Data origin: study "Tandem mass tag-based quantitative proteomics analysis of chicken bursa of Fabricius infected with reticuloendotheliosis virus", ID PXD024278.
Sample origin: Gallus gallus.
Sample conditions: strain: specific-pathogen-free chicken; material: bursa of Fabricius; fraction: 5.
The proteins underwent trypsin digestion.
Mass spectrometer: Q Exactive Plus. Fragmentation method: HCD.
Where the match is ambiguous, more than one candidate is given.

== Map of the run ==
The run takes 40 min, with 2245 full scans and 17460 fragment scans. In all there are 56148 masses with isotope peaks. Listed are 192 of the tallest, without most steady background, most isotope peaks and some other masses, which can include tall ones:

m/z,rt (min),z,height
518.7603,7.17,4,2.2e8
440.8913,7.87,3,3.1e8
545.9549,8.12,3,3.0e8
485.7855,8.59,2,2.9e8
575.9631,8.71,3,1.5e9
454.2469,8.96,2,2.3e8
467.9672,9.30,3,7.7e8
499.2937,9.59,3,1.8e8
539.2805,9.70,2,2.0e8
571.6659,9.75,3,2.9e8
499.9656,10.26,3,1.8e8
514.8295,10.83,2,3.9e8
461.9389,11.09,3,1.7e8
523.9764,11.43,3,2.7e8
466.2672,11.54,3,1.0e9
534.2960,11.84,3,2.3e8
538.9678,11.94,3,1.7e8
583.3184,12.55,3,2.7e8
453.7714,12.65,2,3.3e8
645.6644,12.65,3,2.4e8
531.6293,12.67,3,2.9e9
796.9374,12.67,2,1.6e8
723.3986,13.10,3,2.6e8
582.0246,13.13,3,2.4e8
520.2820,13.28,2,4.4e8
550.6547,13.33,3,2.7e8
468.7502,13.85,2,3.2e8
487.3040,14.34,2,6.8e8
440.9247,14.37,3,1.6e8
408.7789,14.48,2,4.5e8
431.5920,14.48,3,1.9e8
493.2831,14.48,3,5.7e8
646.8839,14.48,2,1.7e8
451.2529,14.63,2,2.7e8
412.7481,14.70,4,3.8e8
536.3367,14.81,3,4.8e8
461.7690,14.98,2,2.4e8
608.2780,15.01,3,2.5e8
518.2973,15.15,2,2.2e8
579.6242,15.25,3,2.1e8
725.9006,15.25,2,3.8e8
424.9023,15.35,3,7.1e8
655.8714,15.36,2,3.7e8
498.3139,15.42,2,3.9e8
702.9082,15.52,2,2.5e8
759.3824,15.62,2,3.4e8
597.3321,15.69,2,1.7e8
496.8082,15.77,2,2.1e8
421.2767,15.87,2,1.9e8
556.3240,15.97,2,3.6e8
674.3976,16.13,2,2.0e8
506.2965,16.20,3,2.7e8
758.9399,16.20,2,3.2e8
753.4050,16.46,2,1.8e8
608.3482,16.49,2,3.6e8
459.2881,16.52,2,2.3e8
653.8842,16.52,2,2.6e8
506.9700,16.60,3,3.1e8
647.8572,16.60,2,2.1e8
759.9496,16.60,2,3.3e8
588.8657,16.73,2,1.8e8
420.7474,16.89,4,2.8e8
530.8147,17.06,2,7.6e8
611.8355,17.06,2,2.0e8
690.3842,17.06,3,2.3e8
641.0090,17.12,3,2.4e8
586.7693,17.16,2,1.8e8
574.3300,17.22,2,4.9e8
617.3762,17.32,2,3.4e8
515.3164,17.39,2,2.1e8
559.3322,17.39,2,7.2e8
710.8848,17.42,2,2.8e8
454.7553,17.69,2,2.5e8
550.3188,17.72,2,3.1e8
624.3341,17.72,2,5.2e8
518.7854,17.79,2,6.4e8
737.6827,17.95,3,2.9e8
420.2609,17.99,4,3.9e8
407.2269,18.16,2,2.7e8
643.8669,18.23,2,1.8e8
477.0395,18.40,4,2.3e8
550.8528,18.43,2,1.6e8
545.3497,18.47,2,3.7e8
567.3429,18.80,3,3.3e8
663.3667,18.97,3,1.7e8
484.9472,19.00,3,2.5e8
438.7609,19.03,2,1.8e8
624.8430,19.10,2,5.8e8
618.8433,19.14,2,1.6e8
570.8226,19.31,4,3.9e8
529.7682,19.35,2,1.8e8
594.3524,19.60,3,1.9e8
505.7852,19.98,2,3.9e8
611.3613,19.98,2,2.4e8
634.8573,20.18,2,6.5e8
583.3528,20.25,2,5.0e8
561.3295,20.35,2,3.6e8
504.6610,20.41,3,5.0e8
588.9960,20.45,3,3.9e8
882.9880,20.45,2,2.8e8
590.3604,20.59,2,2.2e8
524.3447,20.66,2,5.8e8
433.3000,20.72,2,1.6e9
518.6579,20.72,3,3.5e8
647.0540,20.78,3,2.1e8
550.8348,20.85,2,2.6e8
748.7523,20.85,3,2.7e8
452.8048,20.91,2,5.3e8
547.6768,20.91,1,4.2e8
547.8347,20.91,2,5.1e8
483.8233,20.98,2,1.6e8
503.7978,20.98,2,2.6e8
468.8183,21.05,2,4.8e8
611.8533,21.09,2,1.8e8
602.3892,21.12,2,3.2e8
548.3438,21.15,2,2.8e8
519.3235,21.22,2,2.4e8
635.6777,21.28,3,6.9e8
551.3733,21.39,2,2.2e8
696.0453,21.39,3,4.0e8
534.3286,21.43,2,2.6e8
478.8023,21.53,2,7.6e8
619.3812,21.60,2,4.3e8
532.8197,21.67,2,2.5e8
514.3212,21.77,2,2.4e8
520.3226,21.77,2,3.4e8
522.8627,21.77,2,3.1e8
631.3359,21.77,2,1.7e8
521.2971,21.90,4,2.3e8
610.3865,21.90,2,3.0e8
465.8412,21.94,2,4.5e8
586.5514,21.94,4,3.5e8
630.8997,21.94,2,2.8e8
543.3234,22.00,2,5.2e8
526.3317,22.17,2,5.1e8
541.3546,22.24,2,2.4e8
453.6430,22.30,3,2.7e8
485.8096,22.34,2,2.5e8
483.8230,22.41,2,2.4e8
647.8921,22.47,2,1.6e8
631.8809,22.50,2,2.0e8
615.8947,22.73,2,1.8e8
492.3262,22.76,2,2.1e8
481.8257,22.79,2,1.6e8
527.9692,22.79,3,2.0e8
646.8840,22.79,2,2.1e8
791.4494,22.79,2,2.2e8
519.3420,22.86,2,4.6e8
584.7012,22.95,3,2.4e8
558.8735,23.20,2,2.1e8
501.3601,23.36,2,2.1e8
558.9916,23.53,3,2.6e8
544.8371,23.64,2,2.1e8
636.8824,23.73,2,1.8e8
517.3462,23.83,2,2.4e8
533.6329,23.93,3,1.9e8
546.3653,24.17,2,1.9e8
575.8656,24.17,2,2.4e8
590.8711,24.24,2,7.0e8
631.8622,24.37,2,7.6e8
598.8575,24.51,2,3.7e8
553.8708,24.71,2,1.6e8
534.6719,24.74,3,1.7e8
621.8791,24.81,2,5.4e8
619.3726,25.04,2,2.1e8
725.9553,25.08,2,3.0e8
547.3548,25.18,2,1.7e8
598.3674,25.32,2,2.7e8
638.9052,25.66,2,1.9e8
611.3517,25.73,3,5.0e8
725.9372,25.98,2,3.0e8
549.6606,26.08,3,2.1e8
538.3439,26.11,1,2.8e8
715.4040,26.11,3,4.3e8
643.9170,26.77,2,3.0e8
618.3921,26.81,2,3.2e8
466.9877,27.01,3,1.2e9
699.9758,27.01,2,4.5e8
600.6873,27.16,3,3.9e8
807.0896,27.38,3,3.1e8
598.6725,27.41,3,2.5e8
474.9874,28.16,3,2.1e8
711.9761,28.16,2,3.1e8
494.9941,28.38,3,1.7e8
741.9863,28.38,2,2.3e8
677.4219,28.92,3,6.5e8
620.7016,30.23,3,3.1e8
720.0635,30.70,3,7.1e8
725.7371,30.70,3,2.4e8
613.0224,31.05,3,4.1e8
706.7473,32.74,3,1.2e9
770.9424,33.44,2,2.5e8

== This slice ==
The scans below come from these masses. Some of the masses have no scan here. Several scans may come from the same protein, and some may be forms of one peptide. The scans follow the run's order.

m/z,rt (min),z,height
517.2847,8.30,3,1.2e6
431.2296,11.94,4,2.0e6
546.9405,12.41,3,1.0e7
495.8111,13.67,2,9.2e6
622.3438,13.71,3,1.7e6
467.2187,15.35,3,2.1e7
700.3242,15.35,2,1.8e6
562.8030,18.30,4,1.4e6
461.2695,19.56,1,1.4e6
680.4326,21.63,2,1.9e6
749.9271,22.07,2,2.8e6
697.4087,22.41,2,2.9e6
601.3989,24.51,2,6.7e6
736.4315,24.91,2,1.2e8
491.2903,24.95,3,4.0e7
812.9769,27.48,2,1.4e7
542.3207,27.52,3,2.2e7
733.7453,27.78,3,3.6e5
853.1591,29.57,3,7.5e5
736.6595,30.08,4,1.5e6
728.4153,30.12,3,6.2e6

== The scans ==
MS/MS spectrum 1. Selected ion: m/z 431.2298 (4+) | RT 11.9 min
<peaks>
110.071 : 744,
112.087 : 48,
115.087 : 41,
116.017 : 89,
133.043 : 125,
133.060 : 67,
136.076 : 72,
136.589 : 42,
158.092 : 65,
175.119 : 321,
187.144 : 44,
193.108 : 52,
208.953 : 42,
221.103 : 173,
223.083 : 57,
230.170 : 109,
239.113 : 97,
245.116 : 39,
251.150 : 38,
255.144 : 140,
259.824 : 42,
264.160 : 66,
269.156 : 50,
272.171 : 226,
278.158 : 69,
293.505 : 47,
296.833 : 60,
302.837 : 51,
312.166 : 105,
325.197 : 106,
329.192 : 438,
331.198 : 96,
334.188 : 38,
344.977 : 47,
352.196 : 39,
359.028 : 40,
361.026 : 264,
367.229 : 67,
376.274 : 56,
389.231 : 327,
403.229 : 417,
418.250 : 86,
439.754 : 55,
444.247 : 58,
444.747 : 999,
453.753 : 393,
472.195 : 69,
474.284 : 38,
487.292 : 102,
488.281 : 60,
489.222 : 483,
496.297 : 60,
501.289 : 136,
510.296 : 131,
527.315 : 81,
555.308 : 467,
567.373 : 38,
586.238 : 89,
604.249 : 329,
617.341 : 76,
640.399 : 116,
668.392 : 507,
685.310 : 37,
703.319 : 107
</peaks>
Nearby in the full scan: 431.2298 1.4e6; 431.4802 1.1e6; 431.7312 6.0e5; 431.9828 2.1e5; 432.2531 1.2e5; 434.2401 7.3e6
Fragment assignments: 110.071 Imm-H, 112.087 Imm-R-NH3, 133.043 Imm-C(cam), 136.589 y(2)(2+), 158.092 y(1)-NH3, 175.119 y(1), 221.103 int HT-H2O, 230.170 whole tag, 239.113 int HT, 245.116 y(4)(2+), 251.150 int HI, 255.144 y(2)-NH3, 269.156 b(5)(3+), 272.171 y(2), 278.158 b(3)(2+), 302.837 b(6)(3+), 312.166 y(3)-NH3, 329.192 y(3), 334.188 int IHT-H2O, 352.196 int IHT, 403.229 b(5)(2+), 418.250 b(2), 444.747 b(6)-H2O(2+), 453.753 b(6)(2+), 472.195 y(4)-NH3, 489.222 y(4), 501.289 b(7)-H2O(2+), 510.296 b(7)(2+), 527.315 a(3), 555.308 b(3), 586.238 y(5)-H2O, 604.249 y(5), 617.341 b(9)(2+), 640.399 a(4), 668.392 b(4), 685.310 y(6)-H2O, 703.319 y(6)
Sequence: (tmt)-TSHIHTLVDC(cam)GPR
Posterior probability: 99%
Protein: Complement factor H (CFH, A0A8V0YEL1)

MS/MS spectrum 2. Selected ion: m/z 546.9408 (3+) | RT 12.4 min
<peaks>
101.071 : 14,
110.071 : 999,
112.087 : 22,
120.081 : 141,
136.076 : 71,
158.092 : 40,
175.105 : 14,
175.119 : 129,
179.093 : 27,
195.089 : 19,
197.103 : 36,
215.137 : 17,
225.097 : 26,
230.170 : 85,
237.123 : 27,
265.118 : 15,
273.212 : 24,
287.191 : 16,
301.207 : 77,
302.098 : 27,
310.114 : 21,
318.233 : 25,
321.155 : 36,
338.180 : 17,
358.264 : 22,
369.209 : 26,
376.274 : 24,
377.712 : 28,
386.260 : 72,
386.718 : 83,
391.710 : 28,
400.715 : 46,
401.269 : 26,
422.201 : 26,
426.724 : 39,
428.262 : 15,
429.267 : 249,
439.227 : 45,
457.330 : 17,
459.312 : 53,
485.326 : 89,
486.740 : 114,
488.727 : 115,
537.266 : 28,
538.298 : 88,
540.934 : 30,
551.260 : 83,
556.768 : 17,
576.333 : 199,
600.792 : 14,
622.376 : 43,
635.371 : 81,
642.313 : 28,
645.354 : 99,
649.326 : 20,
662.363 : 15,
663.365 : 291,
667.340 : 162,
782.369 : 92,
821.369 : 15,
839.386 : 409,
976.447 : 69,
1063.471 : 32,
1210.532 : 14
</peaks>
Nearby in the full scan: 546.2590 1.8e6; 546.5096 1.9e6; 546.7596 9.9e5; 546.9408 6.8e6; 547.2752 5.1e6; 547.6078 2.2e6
Fragment assignments: 101.071 Imm-Q, 110.071 Imm-H, 112.087 Imm-R-NH3, 120.081 Imm-F, 136.076 Imm-Y, 158.092 y(1)-NH3, 175.119 y(1), 195.089 int HG, 197.103 int SH-CO, 225.097 int SH, 230.170 whole tag, 237.123 int TY-CO, 265.118 int TY, 273.212 a(1), 301.207 b(1), 302.098 int GDE, 310.114 int HGD, 321.155 y(2)-NH3, 338.180 y(2), 391.710 b(5)-H2O(2+), 400.715 b(5)(2+), 401.269 a(2), 422.201 y(3)-NH3, 429.267 b(2), 439.227 y(3), 486.740 b(7)(2+), 488.727 y(8)(2+), 538.298 y(4), 540.934 precursor-H2O(3+), 551.260 b(8)(2+), 576.333 b(3), 600.792 b(9)(2+), 635.371 a(4), 642.313 b(10)-H2O(2+), 645.354 b(4)-H2O, 649.326 y(5)-H2O, 663.365 b(4), 667.340 y(5), 782.369 y(6), 839.386 y(7), 976.447 y(8), 1063.471 y(9)
Sequence: (tmt)-AQFSHGDEVTYR
Posterior probability: 99%
Protein: Complement factor H (CFH, A0A8V0YEL1)

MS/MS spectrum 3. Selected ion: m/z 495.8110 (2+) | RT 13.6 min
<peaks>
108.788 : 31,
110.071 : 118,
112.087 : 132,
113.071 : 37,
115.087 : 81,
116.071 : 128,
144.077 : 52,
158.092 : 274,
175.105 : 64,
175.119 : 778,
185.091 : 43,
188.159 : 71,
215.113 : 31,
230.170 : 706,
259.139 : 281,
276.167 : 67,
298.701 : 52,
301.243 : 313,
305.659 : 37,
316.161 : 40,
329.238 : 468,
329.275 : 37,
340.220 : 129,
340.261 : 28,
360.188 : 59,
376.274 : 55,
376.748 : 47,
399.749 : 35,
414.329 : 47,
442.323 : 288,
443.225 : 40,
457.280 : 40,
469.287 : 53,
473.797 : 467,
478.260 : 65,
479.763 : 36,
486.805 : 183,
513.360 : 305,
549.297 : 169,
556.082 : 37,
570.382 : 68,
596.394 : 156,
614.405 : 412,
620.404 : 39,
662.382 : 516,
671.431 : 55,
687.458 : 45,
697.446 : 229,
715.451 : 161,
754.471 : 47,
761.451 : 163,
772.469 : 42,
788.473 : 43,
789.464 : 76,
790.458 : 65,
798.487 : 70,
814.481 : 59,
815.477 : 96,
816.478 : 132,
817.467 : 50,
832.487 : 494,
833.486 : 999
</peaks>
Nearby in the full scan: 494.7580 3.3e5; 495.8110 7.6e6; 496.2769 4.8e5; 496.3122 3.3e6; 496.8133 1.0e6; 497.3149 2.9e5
Fragment assignments: 112.087 Imm-R-NH3, 158.092 y(1)-NH3, 175.119 y(1), 230.170 whole tag, 259.139 y(2)-NH3, 276.167 y(2), 301.243 a(1), 329.238 b(1), 360.188 y(3)-NH3, 414.329 a(2), 442.323 b(2), 478.260 y(4), 486.805 precursor-H2O(2+), 513.360 b(3), 549.297 y(5), 596.394 b(4)-H2O, 614.405 b(4), 662.382 y(6), 687.458 a(5), 697.446 b(5)-H2O, 715.451 b(5), 798.487 b(6)-H2O
Sequence: (tmt)-VLATTTR
Posterior probability: 99%
Protein: Exosome complex component RRP46 (EXOSC5, A0A8V0XXJ3)

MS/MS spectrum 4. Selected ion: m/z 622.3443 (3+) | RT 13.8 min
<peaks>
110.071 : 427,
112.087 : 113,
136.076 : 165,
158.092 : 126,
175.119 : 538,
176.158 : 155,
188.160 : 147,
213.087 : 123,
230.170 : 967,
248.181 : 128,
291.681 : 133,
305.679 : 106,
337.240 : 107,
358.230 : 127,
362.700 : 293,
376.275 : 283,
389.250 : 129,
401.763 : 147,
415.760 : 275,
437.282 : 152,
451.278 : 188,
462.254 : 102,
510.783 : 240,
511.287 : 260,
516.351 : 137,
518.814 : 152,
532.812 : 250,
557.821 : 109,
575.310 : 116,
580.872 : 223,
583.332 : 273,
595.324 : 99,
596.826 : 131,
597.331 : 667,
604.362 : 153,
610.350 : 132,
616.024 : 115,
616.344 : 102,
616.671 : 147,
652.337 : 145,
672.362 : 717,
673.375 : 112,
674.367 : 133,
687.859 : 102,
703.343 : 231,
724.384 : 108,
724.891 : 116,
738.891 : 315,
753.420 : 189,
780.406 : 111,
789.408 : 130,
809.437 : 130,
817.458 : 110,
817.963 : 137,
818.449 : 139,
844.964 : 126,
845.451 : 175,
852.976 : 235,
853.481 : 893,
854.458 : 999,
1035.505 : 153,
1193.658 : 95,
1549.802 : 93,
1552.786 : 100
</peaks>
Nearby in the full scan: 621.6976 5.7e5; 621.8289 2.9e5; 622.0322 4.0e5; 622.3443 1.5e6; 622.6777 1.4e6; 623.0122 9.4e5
Fragment assignments: 112.087 Imm-R-NH3, 136.076 Imm-Y, 158.092 y(1)-NH3, 175.119 y(1), 230.170 whole tag, 389.250 y(3), 415.760 b(3)(2+), 451.278 b(4)(2+), 532.812 b(5)(2+), 575.310 y(5), 597.331 b(6)(2+), 616.344 precursor-H2O(3+), 616.671 precursor-NH3(3+), 672.362 y(6), 674.367 b(8)(2+), 738.891 b(9)(2+), 780.406 b(10)-H2O(2+), 789.408 b(10)(2+), 1035.505 y(9), 1193.658 b(6)
Sequence: (tmt)-NK(tmt)EAYEPGETIR
Posterior probability: 99%
Protein: Complement factor H (CFH, A0A8V0YEL1)

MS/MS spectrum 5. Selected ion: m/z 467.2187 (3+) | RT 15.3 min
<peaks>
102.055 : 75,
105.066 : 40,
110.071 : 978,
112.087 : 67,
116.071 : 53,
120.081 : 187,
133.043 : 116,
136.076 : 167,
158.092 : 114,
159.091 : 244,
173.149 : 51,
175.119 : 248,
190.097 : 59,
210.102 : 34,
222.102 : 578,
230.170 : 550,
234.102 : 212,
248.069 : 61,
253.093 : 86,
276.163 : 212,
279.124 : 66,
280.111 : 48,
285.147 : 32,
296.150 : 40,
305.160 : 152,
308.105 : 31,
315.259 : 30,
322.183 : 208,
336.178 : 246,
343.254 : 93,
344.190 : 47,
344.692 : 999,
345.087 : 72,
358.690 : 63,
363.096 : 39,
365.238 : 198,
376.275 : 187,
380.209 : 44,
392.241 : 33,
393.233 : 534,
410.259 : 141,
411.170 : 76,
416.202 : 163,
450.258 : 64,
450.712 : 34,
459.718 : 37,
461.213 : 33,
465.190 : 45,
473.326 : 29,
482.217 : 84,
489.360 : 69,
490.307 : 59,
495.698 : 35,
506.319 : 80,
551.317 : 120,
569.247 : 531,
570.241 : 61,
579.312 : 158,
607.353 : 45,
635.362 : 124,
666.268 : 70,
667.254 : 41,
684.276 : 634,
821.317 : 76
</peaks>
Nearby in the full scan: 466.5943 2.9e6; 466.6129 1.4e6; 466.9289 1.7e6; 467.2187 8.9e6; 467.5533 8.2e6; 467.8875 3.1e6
Fragment assignments: 110.071 Imm-H, 112.087 Imm-R-NH3, 120.081 Imm-F, 133.043 Imm-C(cam), 136.076 Imm-Y, 158.092 y(1)-NH3, 159.091 Imm-W, 175.119 y(1), 230.170 whole tag, 248.069 int SC(cam), 253.093 int HD, 280.111 int C(cam)F-CO, 305.160 y(2)-NH3, 308.105 int C(cam)F, 322.183 y(2), 345.087 int DSC(cam)-H2O, 358.690 b(3)(2+), 363.096 int DSC(cam), 365.238 a(1), 393.233 b(1), 411.170 y(6)(2+), 416.202 b(4)(2+), 450.712 b(5)-H2O(2+), 459.718 b(5)(2+), 461.213 precursor-H2O(3+), 465.190 y(3)-NH3, 482.217 y(3), 495.698 y(7)-NH3(2+), 551.317 a(2), 569.247 y(4), 579.312 b(2), 666.268 y(5)-H2O, 667.254 y(5)-NH3, 684.276 y(5)
Sequence: (tmt)-YWHDSC(cam)FR
Posterior probability: 99%
Protein: Four and a half LIM domains protein 1 (FHL1, A0A8V0YQA1)

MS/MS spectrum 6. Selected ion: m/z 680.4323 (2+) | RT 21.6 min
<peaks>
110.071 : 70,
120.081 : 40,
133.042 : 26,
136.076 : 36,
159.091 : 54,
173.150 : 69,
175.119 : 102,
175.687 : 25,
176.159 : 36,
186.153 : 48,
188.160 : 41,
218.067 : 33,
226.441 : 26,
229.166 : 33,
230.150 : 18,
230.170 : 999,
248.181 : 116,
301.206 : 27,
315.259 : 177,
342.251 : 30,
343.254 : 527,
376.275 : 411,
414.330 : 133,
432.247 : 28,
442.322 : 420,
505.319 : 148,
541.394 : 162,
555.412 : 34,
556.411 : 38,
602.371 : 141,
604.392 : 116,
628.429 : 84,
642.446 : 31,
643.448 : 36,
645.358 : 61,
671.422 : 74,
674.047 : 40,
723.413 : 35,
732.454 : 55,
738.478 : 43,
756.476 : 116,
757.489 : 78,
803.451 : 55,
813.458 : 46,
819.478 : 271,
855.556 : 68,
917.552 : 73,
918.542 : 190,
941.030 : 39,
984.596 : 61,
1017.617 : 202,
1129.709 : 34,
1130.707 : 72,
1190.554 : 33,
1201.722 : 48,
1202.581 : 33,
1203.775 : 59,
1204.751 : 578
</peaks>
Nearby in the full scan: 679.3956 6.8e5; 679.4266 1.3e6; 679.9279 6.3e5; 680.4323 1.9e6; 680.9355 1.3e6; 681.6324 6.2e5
Fragment assignments: 230.170 whole tag, 315.259 a(1), 343.254 b(1), 376.275 y(1), 414.330 a(2), 442.322 b(2), 505.319 y(2), 541.394 b(3), 604.392 y(3), 628.429 b(4), 671.422 precursor-H2O(2+), 732.454 y(4), 738.478 b(5)-H2O, 756.476 b(5), 819.478 y(5), 855.556 b(6), 918.542 y(6), 984.596 b(7), 1017.617 y(7)
Sequence: (tmt)-LVVSQVEK(tmt)
Posterior probability: 99%
Protein: Obscurin (OBSCN, A0A8V0ZZE4)

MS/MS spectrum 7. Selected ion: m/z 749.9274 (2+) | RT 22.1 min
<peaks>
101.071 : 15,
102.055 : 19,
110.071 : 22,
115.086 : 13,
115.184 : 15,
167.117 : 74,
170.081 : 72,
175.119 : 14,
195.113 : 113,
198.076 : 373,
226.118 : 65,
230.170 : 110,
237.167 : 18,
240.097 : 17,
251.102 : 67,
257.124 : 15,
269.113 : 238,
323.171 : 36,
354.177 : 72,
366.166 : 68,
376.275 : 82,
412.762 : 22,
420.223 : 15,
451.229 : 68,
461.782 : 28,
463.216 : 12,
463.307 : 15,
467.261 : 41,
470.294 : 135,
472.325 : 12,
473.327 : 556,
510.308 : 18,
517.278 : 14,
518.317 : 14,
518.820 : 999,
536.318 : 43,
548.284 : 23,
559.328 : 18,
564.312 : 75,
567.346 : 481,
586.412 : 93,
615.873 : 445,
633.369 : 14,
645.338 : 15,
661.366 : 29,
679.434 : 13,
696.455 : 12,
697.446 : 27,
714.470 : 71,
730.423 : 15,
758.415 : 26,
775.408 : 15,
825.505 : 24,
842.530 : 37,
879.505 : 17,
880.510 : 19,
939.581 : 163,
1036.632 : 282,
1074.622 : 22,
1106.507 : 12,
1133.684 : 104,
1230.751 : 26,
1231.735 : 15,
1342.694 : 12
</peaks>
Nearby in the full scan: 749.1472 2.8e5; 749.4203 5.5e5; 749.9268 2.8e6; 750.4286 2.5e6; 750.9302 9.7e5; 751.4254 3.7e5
Fragment assignments: -
Sequence: unidentified

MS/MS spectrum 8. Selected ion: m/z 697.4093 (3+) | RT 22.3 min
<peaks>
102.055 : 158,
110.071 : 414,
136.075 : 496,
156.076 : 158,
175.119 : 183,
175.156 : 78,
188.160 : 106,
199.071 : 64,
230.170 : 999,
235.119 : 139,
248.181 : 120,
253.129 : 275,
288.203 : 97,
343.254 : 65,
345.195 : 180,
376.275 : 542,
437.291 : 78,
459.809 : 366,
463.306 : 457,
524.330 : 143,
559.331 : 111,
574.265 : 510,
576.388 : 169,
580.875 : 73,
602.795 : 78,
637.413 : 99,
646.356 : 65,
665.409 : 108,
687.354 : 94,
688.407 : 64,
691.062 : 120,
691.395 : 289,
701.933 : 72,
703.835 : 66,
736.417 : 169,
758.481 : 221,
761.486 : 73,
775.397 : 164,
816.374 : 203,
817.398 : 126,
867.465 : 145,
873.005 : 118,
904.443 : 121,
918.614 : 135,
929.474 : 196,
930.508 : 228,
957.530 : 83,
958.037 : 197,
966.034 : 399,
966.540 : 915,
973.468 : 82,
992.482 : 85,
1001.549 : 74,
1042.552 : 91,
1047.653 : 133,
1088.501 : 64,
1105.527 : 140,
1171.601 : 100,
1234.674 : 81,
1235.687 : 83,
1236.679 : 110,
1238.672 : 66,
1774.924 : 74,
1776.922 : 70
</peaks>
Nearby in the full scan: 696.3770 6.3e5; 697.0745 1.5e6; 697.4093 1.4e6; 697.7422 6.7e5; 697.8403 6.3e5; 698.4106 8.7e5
Fragment assignments: 102.055 Imm-E, 230.170 whole tag, 345.195 b(1), 376.275 y(1), 459.809 y(4)(2+), 524.330 y(5)(2+), 574.265 b(3), 580.875 y(6)(2+), 637.413 y(7)(2+), 687.354 b(4), 691.062 precursor-H2O(3+), 691.395 precursor-NH3(3+), 701.933 y(8)(2+), 758.481 y(9)(2+), 873.005 y(11)(2+), 918.614 y(4), 929.474 b(6), 1042.552 b(7), 1047.653 y(5), 1171.601 b(8)
Sequence: (tmt)-DNDIELLEGQK(tmt)K(tmt) via the M+1 peak
Posterior probability: 99%
Protein: Protein odr-4 homolog (ODR4, Q5ZKH8)

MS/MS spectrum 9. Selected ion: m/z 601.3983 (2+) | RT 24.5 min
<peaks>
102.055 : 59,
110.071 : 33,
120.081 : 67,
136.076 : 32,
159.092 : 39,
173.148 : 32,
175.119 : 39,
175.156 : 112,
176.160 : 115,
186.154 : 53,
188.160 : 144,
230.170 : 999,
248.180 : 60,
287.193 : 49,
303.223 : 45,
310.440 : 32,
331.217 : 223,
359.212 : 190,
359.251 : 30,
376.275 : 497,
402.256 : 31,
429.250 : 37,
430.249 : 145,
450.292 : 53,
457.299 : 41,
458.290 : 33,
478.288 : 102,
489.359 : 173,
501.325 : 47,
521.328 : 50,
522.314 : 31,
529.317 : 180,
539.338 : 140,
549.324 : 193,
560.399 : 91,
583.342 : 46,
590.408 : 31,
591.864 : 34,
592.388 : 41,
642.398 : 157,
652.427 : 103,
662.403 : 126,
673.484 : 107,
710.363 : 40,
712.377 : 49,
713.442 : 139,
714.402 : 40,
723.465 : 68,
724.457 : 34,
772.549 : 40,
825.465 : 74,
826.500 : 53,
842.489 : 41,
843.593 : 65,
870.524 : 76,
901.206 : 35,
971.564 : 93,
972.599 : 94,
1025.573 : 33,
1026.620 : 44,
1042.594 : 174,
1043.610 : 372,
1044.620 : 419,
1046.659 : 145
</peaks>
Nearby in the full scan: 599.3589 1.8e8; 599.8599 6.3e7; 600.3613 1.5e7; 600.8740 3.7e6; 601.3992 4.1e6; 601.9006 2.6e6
Fragment assignments: 102.055 Imm-E, 230.170 whole tag, 331.217 a(1), 359.212 b(1), 359.251 y(1)-NH3, 376.275 y(1), 402.256 a(2), 430.249 b(2), 489.359 y(2), 501.325 a(3), 529.317 b(3), 560.399 y(3), 592.388 precursor-H2O(2+), 642.398 b(4), 673.484 y(4), 713.442 b(5), 772.549 y(5), 843.593 y(6)
Sequence: (tmt)-EAVLALK(tmt)
Posterior probability: 45%
Could also be: (tmt)-EAVLAIK(tmt) - 45%
Protein: Protein odr-4 homolog (ODR4, Q5ZKH8) (or a close relative)

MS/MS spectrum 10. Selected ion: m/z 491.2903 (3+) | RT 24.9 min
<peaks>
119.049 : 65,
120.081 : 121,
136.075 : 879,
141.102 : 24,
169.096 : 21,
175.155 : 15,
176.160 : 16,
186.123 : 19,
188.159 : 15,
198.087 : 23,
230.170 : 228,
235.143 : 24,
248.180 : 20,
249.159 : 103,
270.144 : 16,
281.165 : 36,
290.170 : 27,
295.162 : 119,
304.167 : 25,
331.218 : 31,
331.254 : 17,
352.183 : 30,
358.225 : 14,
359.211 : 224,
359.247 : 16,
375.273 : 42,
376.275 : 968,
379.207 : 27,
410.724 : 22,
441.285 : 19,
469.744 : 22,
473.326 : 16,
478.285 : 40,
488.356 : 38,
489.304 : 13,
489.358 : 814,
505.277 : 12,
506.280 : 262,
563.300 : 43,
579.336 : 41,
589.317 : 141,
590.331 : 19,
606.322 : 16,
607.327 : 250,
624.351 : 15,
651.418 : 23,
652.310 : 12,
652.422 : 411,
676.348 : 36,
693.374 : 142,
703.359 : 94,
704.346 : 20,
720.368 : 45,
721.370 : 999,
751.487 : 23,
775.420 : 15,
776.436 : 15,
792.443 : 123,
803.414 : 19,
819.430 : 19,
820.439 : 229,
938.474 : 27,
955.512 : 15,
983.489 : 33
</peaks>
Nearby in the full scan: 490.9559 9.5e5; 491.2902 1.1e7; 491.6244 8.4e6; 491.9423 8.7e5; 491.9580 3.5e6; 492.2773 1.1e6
Fragment assignments: 120.081 Imm-F, 136.075 Imm-Y, 230.170 whole tag, 331.218 a(1), 359.211 b(1), 359.247 y(1)-NH3, 376.275 y(1), 478.285 a(2), 489.358 y(2), 506.280 b(2), 579.336 a(3), 589.317 b(3)-H2O, 607.327 b(3), 652.422 y(3), 693.374 a(4), 703.359 b(4)-H2O, 704.346 b(4)-NH3, 721.370 b(4), 751.487 y(4), 792.443 a(5), 803.414 b(5)-NH3, 820.439 b(5)
Sequence: (tmt)-EFTNVYIK(tmt)
Posterior probability: 99%
Protein: Polyadenylate-binding protein (PABPC1, A0A8V0YD15)

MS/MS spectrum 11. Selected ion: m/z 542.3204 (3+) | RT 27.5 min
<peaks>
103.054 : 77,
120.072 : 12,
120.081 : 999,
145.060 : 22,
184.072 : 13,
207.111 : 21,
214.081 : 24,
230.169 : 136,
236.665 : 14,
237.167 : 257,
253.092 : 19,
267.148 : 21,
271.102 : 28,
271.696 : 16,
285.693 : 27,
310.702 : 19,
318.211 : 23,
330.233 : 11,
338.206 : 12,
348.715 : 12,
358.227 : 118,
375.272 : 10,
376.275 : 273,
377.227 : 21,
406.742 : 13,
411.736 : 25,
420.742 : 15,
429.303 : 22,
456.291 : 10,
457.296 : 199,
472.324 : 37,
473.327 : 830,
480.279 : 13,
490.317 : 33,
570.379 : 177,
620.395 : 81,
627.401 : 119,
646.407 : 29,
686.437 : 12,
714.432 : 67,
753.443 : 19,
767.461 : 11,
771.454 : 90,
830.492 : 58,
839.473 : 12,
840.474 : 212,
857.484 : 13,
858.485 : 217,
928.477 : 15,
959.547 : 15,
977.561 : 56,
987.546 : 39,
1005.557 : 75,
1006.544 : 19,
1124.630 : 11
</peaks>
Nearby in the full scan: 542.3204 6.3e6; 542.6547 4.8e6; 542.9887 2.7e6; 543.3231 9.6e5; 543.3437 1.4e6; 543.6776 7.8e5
Fragment assignments: 120.081 Imm-F, 145.060 int GS, 230.169 whole tag, 237.167 y(2)(2+), 310.702 y(3)(2+), 330.233 a(1), 358.227 b(1), 376.275 y(1), 429.303 a(2), 457.296 b(2), 473.327 y(2), 570.379 b(3), 620.395 y(3), 627.401 b(4), 686.437 a(5), 714.432 b(5), 753.443 b(6)-H2O, 767.461 y(4), 771.454 b(6), 830.492 a(7), 840.474 b(7)-H2O, 858.485 b(7), 977.561 a(8), 987.546 b(8)-H2O, 1005.557 b(8)
Sequence: (tmt)-QVIGSGSFFPK(tmt)
Posterior probability: 99%
Protein: Four and a half LIM domains protein 1 (FHL1, A0A8V0YQA1)

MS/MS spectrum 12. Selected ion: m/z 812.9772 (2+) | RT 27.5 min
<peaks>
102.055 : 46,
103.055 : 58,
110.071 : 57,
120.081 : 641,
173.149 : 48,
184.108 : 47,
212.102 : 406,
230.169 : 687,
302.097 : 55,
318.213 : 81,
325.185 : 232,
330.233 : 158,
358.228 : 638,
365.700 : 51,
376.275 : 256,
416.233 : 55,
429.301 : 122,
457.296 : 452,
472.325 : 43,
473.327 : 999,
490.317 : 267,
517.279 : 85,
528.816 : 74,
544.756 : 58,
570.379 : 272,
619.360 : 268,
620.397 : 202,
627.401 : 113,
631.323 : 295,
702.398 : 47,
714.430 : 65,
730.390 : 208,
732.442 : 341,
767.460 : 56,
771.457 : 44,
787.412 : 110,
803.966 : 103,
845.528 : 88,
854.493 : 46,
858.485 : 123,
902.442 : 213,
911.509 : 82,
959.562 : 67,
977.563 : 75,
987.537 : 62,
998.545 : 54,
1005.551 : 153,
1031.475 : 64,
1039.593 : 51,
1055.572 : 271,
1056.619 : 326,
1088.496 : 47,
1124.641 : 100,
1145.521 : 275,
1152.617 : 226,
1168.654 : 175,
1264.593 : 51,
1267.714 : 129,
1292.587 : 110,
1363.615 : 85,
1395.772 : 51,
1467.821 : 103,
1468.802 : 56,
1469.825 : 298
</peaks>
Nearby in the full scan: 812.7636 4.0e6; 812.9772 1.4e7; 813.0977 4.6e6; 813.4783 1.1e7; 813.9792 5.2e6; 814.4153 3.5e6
The same neutral mass as scan 11, in a different charge state and at about the same time. The peaks in common include scan 11's b(5), b(6), b(7), b(8), y(1), y(2), y(3) and y(4).
Fragment assignments: 120.081 Imm-F, 230.169 whole tag, 330.233 a(1), 358.228 b(1), 376.275 y(1), 429.301 a(2), 457.296 b(2), 473.327 y(2), 570.379 b(3), 620.397 y(3), 627.401 b(4), 714.430 b(5), 767.460 y(4), 771.457 b(6), 803.966 precursor-H2O(2+), 854.493 y(5), 858.485 b(7), 911.509 y(6), 977.563 a(8), 987.537 b(8)-H2O, 998.545 y(7), 1005.551 b(8), 1055.572 y(8), 1152.617 b(9), 1168.654 y(9), 1267.714 y(10)
Sequence: (tmt)-QVIGSGSFFPK(tmt)
Posterior probability: 99%
Protein: Four and a half LIM domains protein 1 (FHL1, A0A8V0YQA1)

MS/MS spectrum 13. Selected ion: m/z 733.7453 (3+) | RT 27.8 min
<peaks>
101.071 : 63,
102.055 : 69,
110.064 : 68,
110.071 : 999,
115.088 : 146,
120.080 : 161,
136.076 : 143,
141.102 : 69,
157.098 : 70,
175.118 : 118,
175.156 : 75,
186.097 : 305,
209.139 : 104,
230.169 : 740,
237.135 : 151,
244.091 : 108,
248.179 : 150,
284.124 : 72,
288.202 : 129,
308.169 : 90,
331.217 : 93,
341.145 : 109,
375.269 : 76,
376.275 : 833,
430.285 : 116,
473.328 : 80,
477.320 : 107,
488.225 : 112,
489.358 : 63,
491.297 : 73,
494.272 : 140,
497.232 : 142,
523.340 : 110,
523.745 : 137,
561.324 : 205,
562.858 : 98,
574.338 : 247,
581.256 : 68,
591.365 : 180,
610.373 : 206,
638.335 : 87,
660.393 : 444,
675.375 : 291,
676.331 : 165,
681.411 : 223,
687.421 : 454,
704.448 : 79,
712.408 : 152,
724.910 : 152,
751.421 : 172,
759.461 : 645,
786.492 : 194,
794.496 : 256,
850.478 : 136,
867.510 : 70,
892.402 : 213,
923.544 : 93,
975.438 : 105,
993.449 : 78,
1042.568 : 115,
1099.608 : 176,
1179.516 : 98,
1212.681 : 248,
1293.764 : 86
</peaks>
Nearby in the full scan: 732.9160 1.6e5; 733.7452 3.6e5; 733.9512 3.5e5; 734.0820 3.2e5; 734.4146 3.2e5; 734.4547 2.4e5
Fragment assignments: 110.071 Imm-H, 209.139 int HV-CO, 230.169 whole tag, 237.135 int HV, 244.091 int ADG, 284.124 int PAD, 308.169 int GIH, 331.217 b(1), 341.145 int PADG, 376.275 y(1), 430.285 b(2), 491.297 y(2), 494.272 y(6)(2+), 561.324 b(3), 574.338 y(3)-CH4SO, 638.335 y(3), 660.393 b(4), 675.375 b(11)(2+), 687.421 y(4)-CH4SO, 712.408 precursor-CH4SO(3+), 724.910 b(12)(2+), 751.421 y(4), 759.461 b(5), 786.492 y(5)-CH4SO, 850.478 y(5), 923.544 y(6)-CH4SO, 1042.568 b(8), 1099.608 b(9), 1212.681 b(10)
Sequence: (tmt)-TVMVVPADGIHVIM(ox)DK(tmt)
Posterior probability: 99%
Protein: Protein BCCIP homolog (BCCIP, E1BUA8)
Another precursor seems to contribute: (tmt)-ETTDTDTADQVIASFK(tmt)/3 at m/z 734.05, with 523.340 y(2), 610.373 y(3), 676.331 b(4), 681.411 y(4), 794.496 y(5), 892.402 b(6), 993.449 b(7), 1179.516 b(9)

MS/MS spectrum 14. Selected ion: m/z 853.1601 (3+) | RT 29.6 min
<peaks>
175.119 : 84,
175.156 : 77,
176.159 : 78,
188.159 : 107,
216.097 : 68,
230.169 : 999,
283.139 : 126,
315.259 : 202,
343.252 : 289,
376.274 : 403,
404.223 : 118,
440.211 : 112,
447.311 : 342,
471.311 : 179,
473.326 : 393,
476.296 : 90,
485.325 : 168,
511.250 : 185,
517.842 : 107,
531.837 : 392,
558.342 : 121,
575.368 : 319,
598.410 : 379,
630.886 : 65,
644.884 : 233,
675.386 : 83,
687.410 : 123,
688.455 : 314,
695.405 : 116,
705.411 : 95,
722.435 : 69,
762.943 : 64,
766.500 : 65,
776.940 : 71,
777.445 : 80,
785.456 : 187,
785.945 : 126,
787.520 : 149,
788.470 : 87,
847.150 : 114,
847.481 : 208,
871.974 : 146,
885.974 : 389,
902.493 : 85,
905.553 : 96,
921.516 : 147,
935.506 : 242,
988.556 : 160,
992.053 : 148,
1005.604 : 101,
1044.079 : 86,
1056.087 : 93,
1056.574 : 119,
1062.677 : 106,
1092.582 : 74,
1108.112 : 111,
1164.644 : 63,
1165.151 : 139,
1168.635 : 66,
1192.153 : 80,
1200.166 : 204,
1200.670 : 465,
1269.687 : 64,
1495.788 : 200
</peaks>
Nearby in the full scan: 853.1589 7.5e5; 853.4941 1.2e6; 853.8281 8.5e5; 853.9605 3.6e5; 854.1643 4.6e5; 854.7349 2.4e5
Fragment assignments: 216.097 int QS, 230.169 whole tag, 315.259 a(1), 343.252 b(1), 376.274 y(1), 447.311 y(2), 471.311 b(2), 531.837 b(5)(2+), 558.342 b(3), 575.368 y(3), 644.884 b(7)(2+), 688.455 y(4), 695.405 b(8)(2+), 705.411 b(4), 776.940 b(9)(2+), 777.445 b(9)(2+) M+1, 787.520 y(5), 847.150 precursor-H2O(3+), 847.481 precursor-NH3(3+), 885.974 b(10)(2+), 935.506 b(11)(2+), 988.556 y(6)-NH3, 992.053 b(12)(2+), 1044.079 y(13)(2+), 1056.087 b(13)(2+), 1108.112 y(14)(2+), 1269.687 y(8), 1495.788 y(10)
Sequence: (tmt)-IQSFK(tmt)PETYW(diox)VLQAK(tmt)
Posterior probability: 90%
Protein: DNA topoisomerase (TOP3B, A0A8V1A153)

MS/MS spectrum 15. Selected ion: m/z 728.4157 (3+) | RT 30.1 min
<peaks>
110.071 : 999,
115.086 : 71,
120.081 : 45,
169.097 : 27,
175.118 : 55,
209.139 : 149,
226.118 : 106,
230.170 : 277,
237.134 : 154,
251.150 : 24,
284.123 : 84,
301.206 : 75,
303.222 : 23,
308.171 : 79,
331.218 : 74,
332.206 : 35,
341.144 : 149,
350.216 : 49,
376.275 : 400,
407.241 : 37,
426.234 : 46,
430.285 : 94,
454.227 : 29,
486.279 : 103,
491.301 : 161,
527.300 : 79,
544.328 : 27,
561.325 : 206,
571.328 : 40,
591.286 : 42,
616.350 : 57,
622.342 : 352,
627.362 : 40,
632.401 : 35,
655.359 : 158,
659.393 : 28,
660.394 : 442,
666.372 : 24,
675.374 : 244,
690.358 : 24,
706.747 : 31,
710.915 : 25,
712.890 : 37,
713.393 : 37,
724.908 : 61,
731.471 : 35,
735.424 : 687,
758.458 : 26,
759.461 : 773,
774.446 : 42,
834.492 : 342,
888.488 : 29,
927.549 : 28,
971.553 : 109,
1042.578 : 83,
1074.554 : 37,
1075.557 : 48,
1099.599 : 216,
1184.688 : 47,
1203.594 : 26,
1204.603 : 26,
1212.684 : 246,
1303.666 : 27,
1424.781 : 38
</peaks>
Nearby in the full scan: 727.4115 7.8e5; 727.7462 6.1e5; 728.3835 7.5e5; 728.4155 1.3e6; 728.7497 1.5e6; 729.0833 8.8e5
Against scan 13, the neutral mass is about 15.99 Da lighter. Recurring here: scan 13's b(5), b(8), b(9), b(10), b(11)(2+), b(12)(2+), y(1) and y(2). Shifted by that mass, divided by the ion's charge: that scan's y(3) to 622.342, y(4) to 735.424, y(5) to 834.492, y(6)(2+) to 486.279.
Fragment assignments: 110.071 Imm-H, 169.097 int PA, 209.139 int HV-CO, 230.170 whole tag, 237.134 int HV, 251.150 int IH, 284.123 int PAD, 303.222 a(1), 308.171 int GIH, 331.218 b(1), 341.144 int PADG, 350.216 int IHV, 376.275 y(1), 407.241 int GIHV, 430.285 b(2), 454.227 int PADGI, 486.279 y(6)(2+), 491.301 y(2), 561.325 b(3), 571.328 y(8)(2+), 591.286 int PADGIH, 622.342 y(3), 632.401 a(4), 655.359 y(10)-H2O(2+), 660.394 b(4), 666.372 b(11)-H2O(2+), 675.374 b(11)(2+), 712.890 y(11)(2+), 713.393 y(11)(2+) M+1, 724.908 b(12)(2+), 731.471 a(5), 735.424 y(4), 759.461 b(5), 834.492 y(5), 927.549 b(7), 971.553 y(6), 1042.578 b(8), 1099.599 b(9), 1184.688 a(10), 1212.684 b(10), 1424.781 y(11)
Sequence: (tmt)-TVMVVPADGIHVIMDK(tmt)
Posterior probability: 99%
Protein: Protein BCCIP homolog (BCCIP, E1BUA8)
Another precursor seems to contribute: (tmt)-APEQPQVEGENPLEFLR/3 at m/z 728.05, with 175.118 y(1), 527.300 b(3), 774.446 y(6), 888.488 y(7), 1074.554 y(9), 1203.594 y(10)

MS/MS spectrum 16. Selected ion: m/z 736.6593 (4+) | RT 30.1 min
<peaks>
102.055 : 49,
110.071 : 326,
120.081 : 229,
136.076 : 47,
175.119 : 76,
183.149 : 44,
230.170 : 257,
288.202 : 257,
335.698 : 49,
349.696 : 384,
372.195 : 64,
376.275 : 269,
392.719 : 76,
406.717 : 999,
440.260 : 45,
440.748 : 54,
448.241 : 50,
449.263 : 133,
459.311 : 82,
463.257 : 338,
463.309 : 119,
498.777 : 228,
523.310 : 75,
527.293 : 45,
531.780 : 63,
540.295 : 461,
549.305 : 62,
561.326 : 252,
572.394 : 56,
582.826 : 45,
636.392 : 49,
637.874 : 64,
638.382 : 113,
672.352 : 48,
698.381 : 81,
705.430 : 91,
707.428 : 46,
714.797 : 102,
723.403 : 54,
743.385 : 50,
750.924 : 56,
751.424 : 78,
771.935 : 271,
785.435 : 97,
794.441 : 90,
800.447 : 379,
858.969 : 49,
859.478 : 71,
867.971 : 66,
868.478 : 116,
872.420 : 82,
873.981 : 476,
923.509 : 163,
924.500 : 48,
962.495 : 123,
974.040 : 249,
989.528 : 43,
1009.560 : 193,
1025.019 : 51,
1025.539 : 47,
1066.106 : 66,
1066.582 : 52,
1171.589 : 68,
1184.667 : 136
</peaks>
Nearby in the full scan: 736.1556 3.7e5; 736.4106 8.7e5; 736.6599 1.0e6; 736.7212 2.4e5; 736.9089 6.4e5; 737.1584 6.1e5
Fragment assignments: 102.055 Imm-E, 110.071 Imm-H, 120.081 Imm-F, 230.170 whole tag, 349.696 b(4)(2+), 376.275 y(1), 406.717 b(5)(2+), 448.241 b(2), 463.257 b(6)(2+), 463.309 y(2), 498.777 b(7)(2+), 540.295 b(8)-H2O(2+), 549.305 b(8)(2+), 561.326 b(3), 698.381 b(4), 723.403 y(11)(2+), 771.935 y(12)(2+), 800.447 y(13)(2+), 873.981 y(14)(2+), 923.509 y(15)(2+), 962.495 y(7), 974.040 y(16)(2+), 1009.560 y(17)(2+), 1066.106 y(18)(2+)
Sequence: (tmt)-MSLHNLATVFGPTLLRPSEGESK(tmt) via the M+1 peak
Posterior probability: 99%
Protein: Active breakpoint cluster region-related protein (ABR, A0A8V1AEW3)

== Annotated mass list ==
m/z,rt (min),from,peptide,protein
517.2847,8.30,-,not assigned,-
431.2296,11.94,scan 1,(tmt)-TSHIHTLVDC(cam)GPR,CFH
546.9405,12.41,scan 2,(tmt)-AQFSHGDEVTYR,CFH
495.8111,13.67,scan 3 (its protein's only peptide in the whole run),(tmt)-VLATTTR,EXOSC5 (rests on one peptide)
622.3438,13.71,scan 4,(tmt)-NK(tmt)EAYEPGETIR,CFH
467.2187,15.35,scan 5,(tmt)-YWHDSC(cam)FR,FHL1
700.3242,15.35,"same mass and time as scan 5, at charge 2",(tmt)-YWHDSC(cam)FR,FHL1
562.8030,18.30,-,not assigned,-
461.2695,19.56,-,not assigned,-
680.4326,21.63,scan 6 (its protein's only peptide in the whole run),(tmt)-LVVSQVEK(tmt),OBSCN (rests on one peptide)
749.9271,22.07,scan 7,not assigned,-
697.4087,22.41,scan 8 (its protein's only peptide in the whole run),(tmt)-DNDIELLEGQK(tmt)K(tmt) via the M+1 peak,ODR4 (rests on one peptide)
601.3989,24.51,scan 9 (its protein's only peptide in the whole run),(tmt)-EAVLALK(tmt) (I or L uncertain),ODR4 (or a close relative) (rests on one peptide)
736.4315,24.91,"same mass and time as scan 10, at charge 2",(tmt)-EFTNVYIK(tmt),PABPC1
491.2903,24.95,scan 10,(tmt)-EFTNVYIK(tmt),PABPC1
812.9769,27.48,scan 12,(tmt)-QVIGSGSFFPK(tmt),FHL1
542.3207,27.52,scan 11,(tmt)-QVIGSGSFFPK(tmt),FHL1
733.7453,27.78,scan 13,(tmt)-TVMVVPADGIHVIM(ox)DK(tmt),BCCIP
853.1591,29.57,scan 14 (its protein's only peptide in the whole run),(tmt)-IQSFK(tmt)PETYW(diox)VLQAK(tmt),TOP3B (rests on one peptide)
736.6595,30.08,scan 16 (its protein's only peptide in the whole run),(tmt)-MSLHNLATVFGPTLLRPSEGESK(tmt) via the M+1 peak,ABR (rests on one peptide)
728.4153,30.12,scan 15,(tmt)-TVMVVPADGIHVIMDK(tmt),BCCIP

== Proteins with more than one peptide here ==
- Scans 1, 2 and 4: 3 peptides of Complement factor H (CFH, A0A8V0YEL1). These scans cover residues 512-524, 710-721 and 953-964 of its 1357 residues.
- Scans 5, 11 and 12: 2 peptides of Four and a half LIM domains protein 1 (FHL1, A0A8V0YQA1). These scans cover residues 171-178 and 246-256 of its 392 residues.
- Scans 8 and 9: 2 peptides of Protein odr-4 homolog (ODR4, Q5ZKH8). These scans cover residues 227-238 and 298-304 of its 446 residues. 1 of the peptides could also come from a close relative.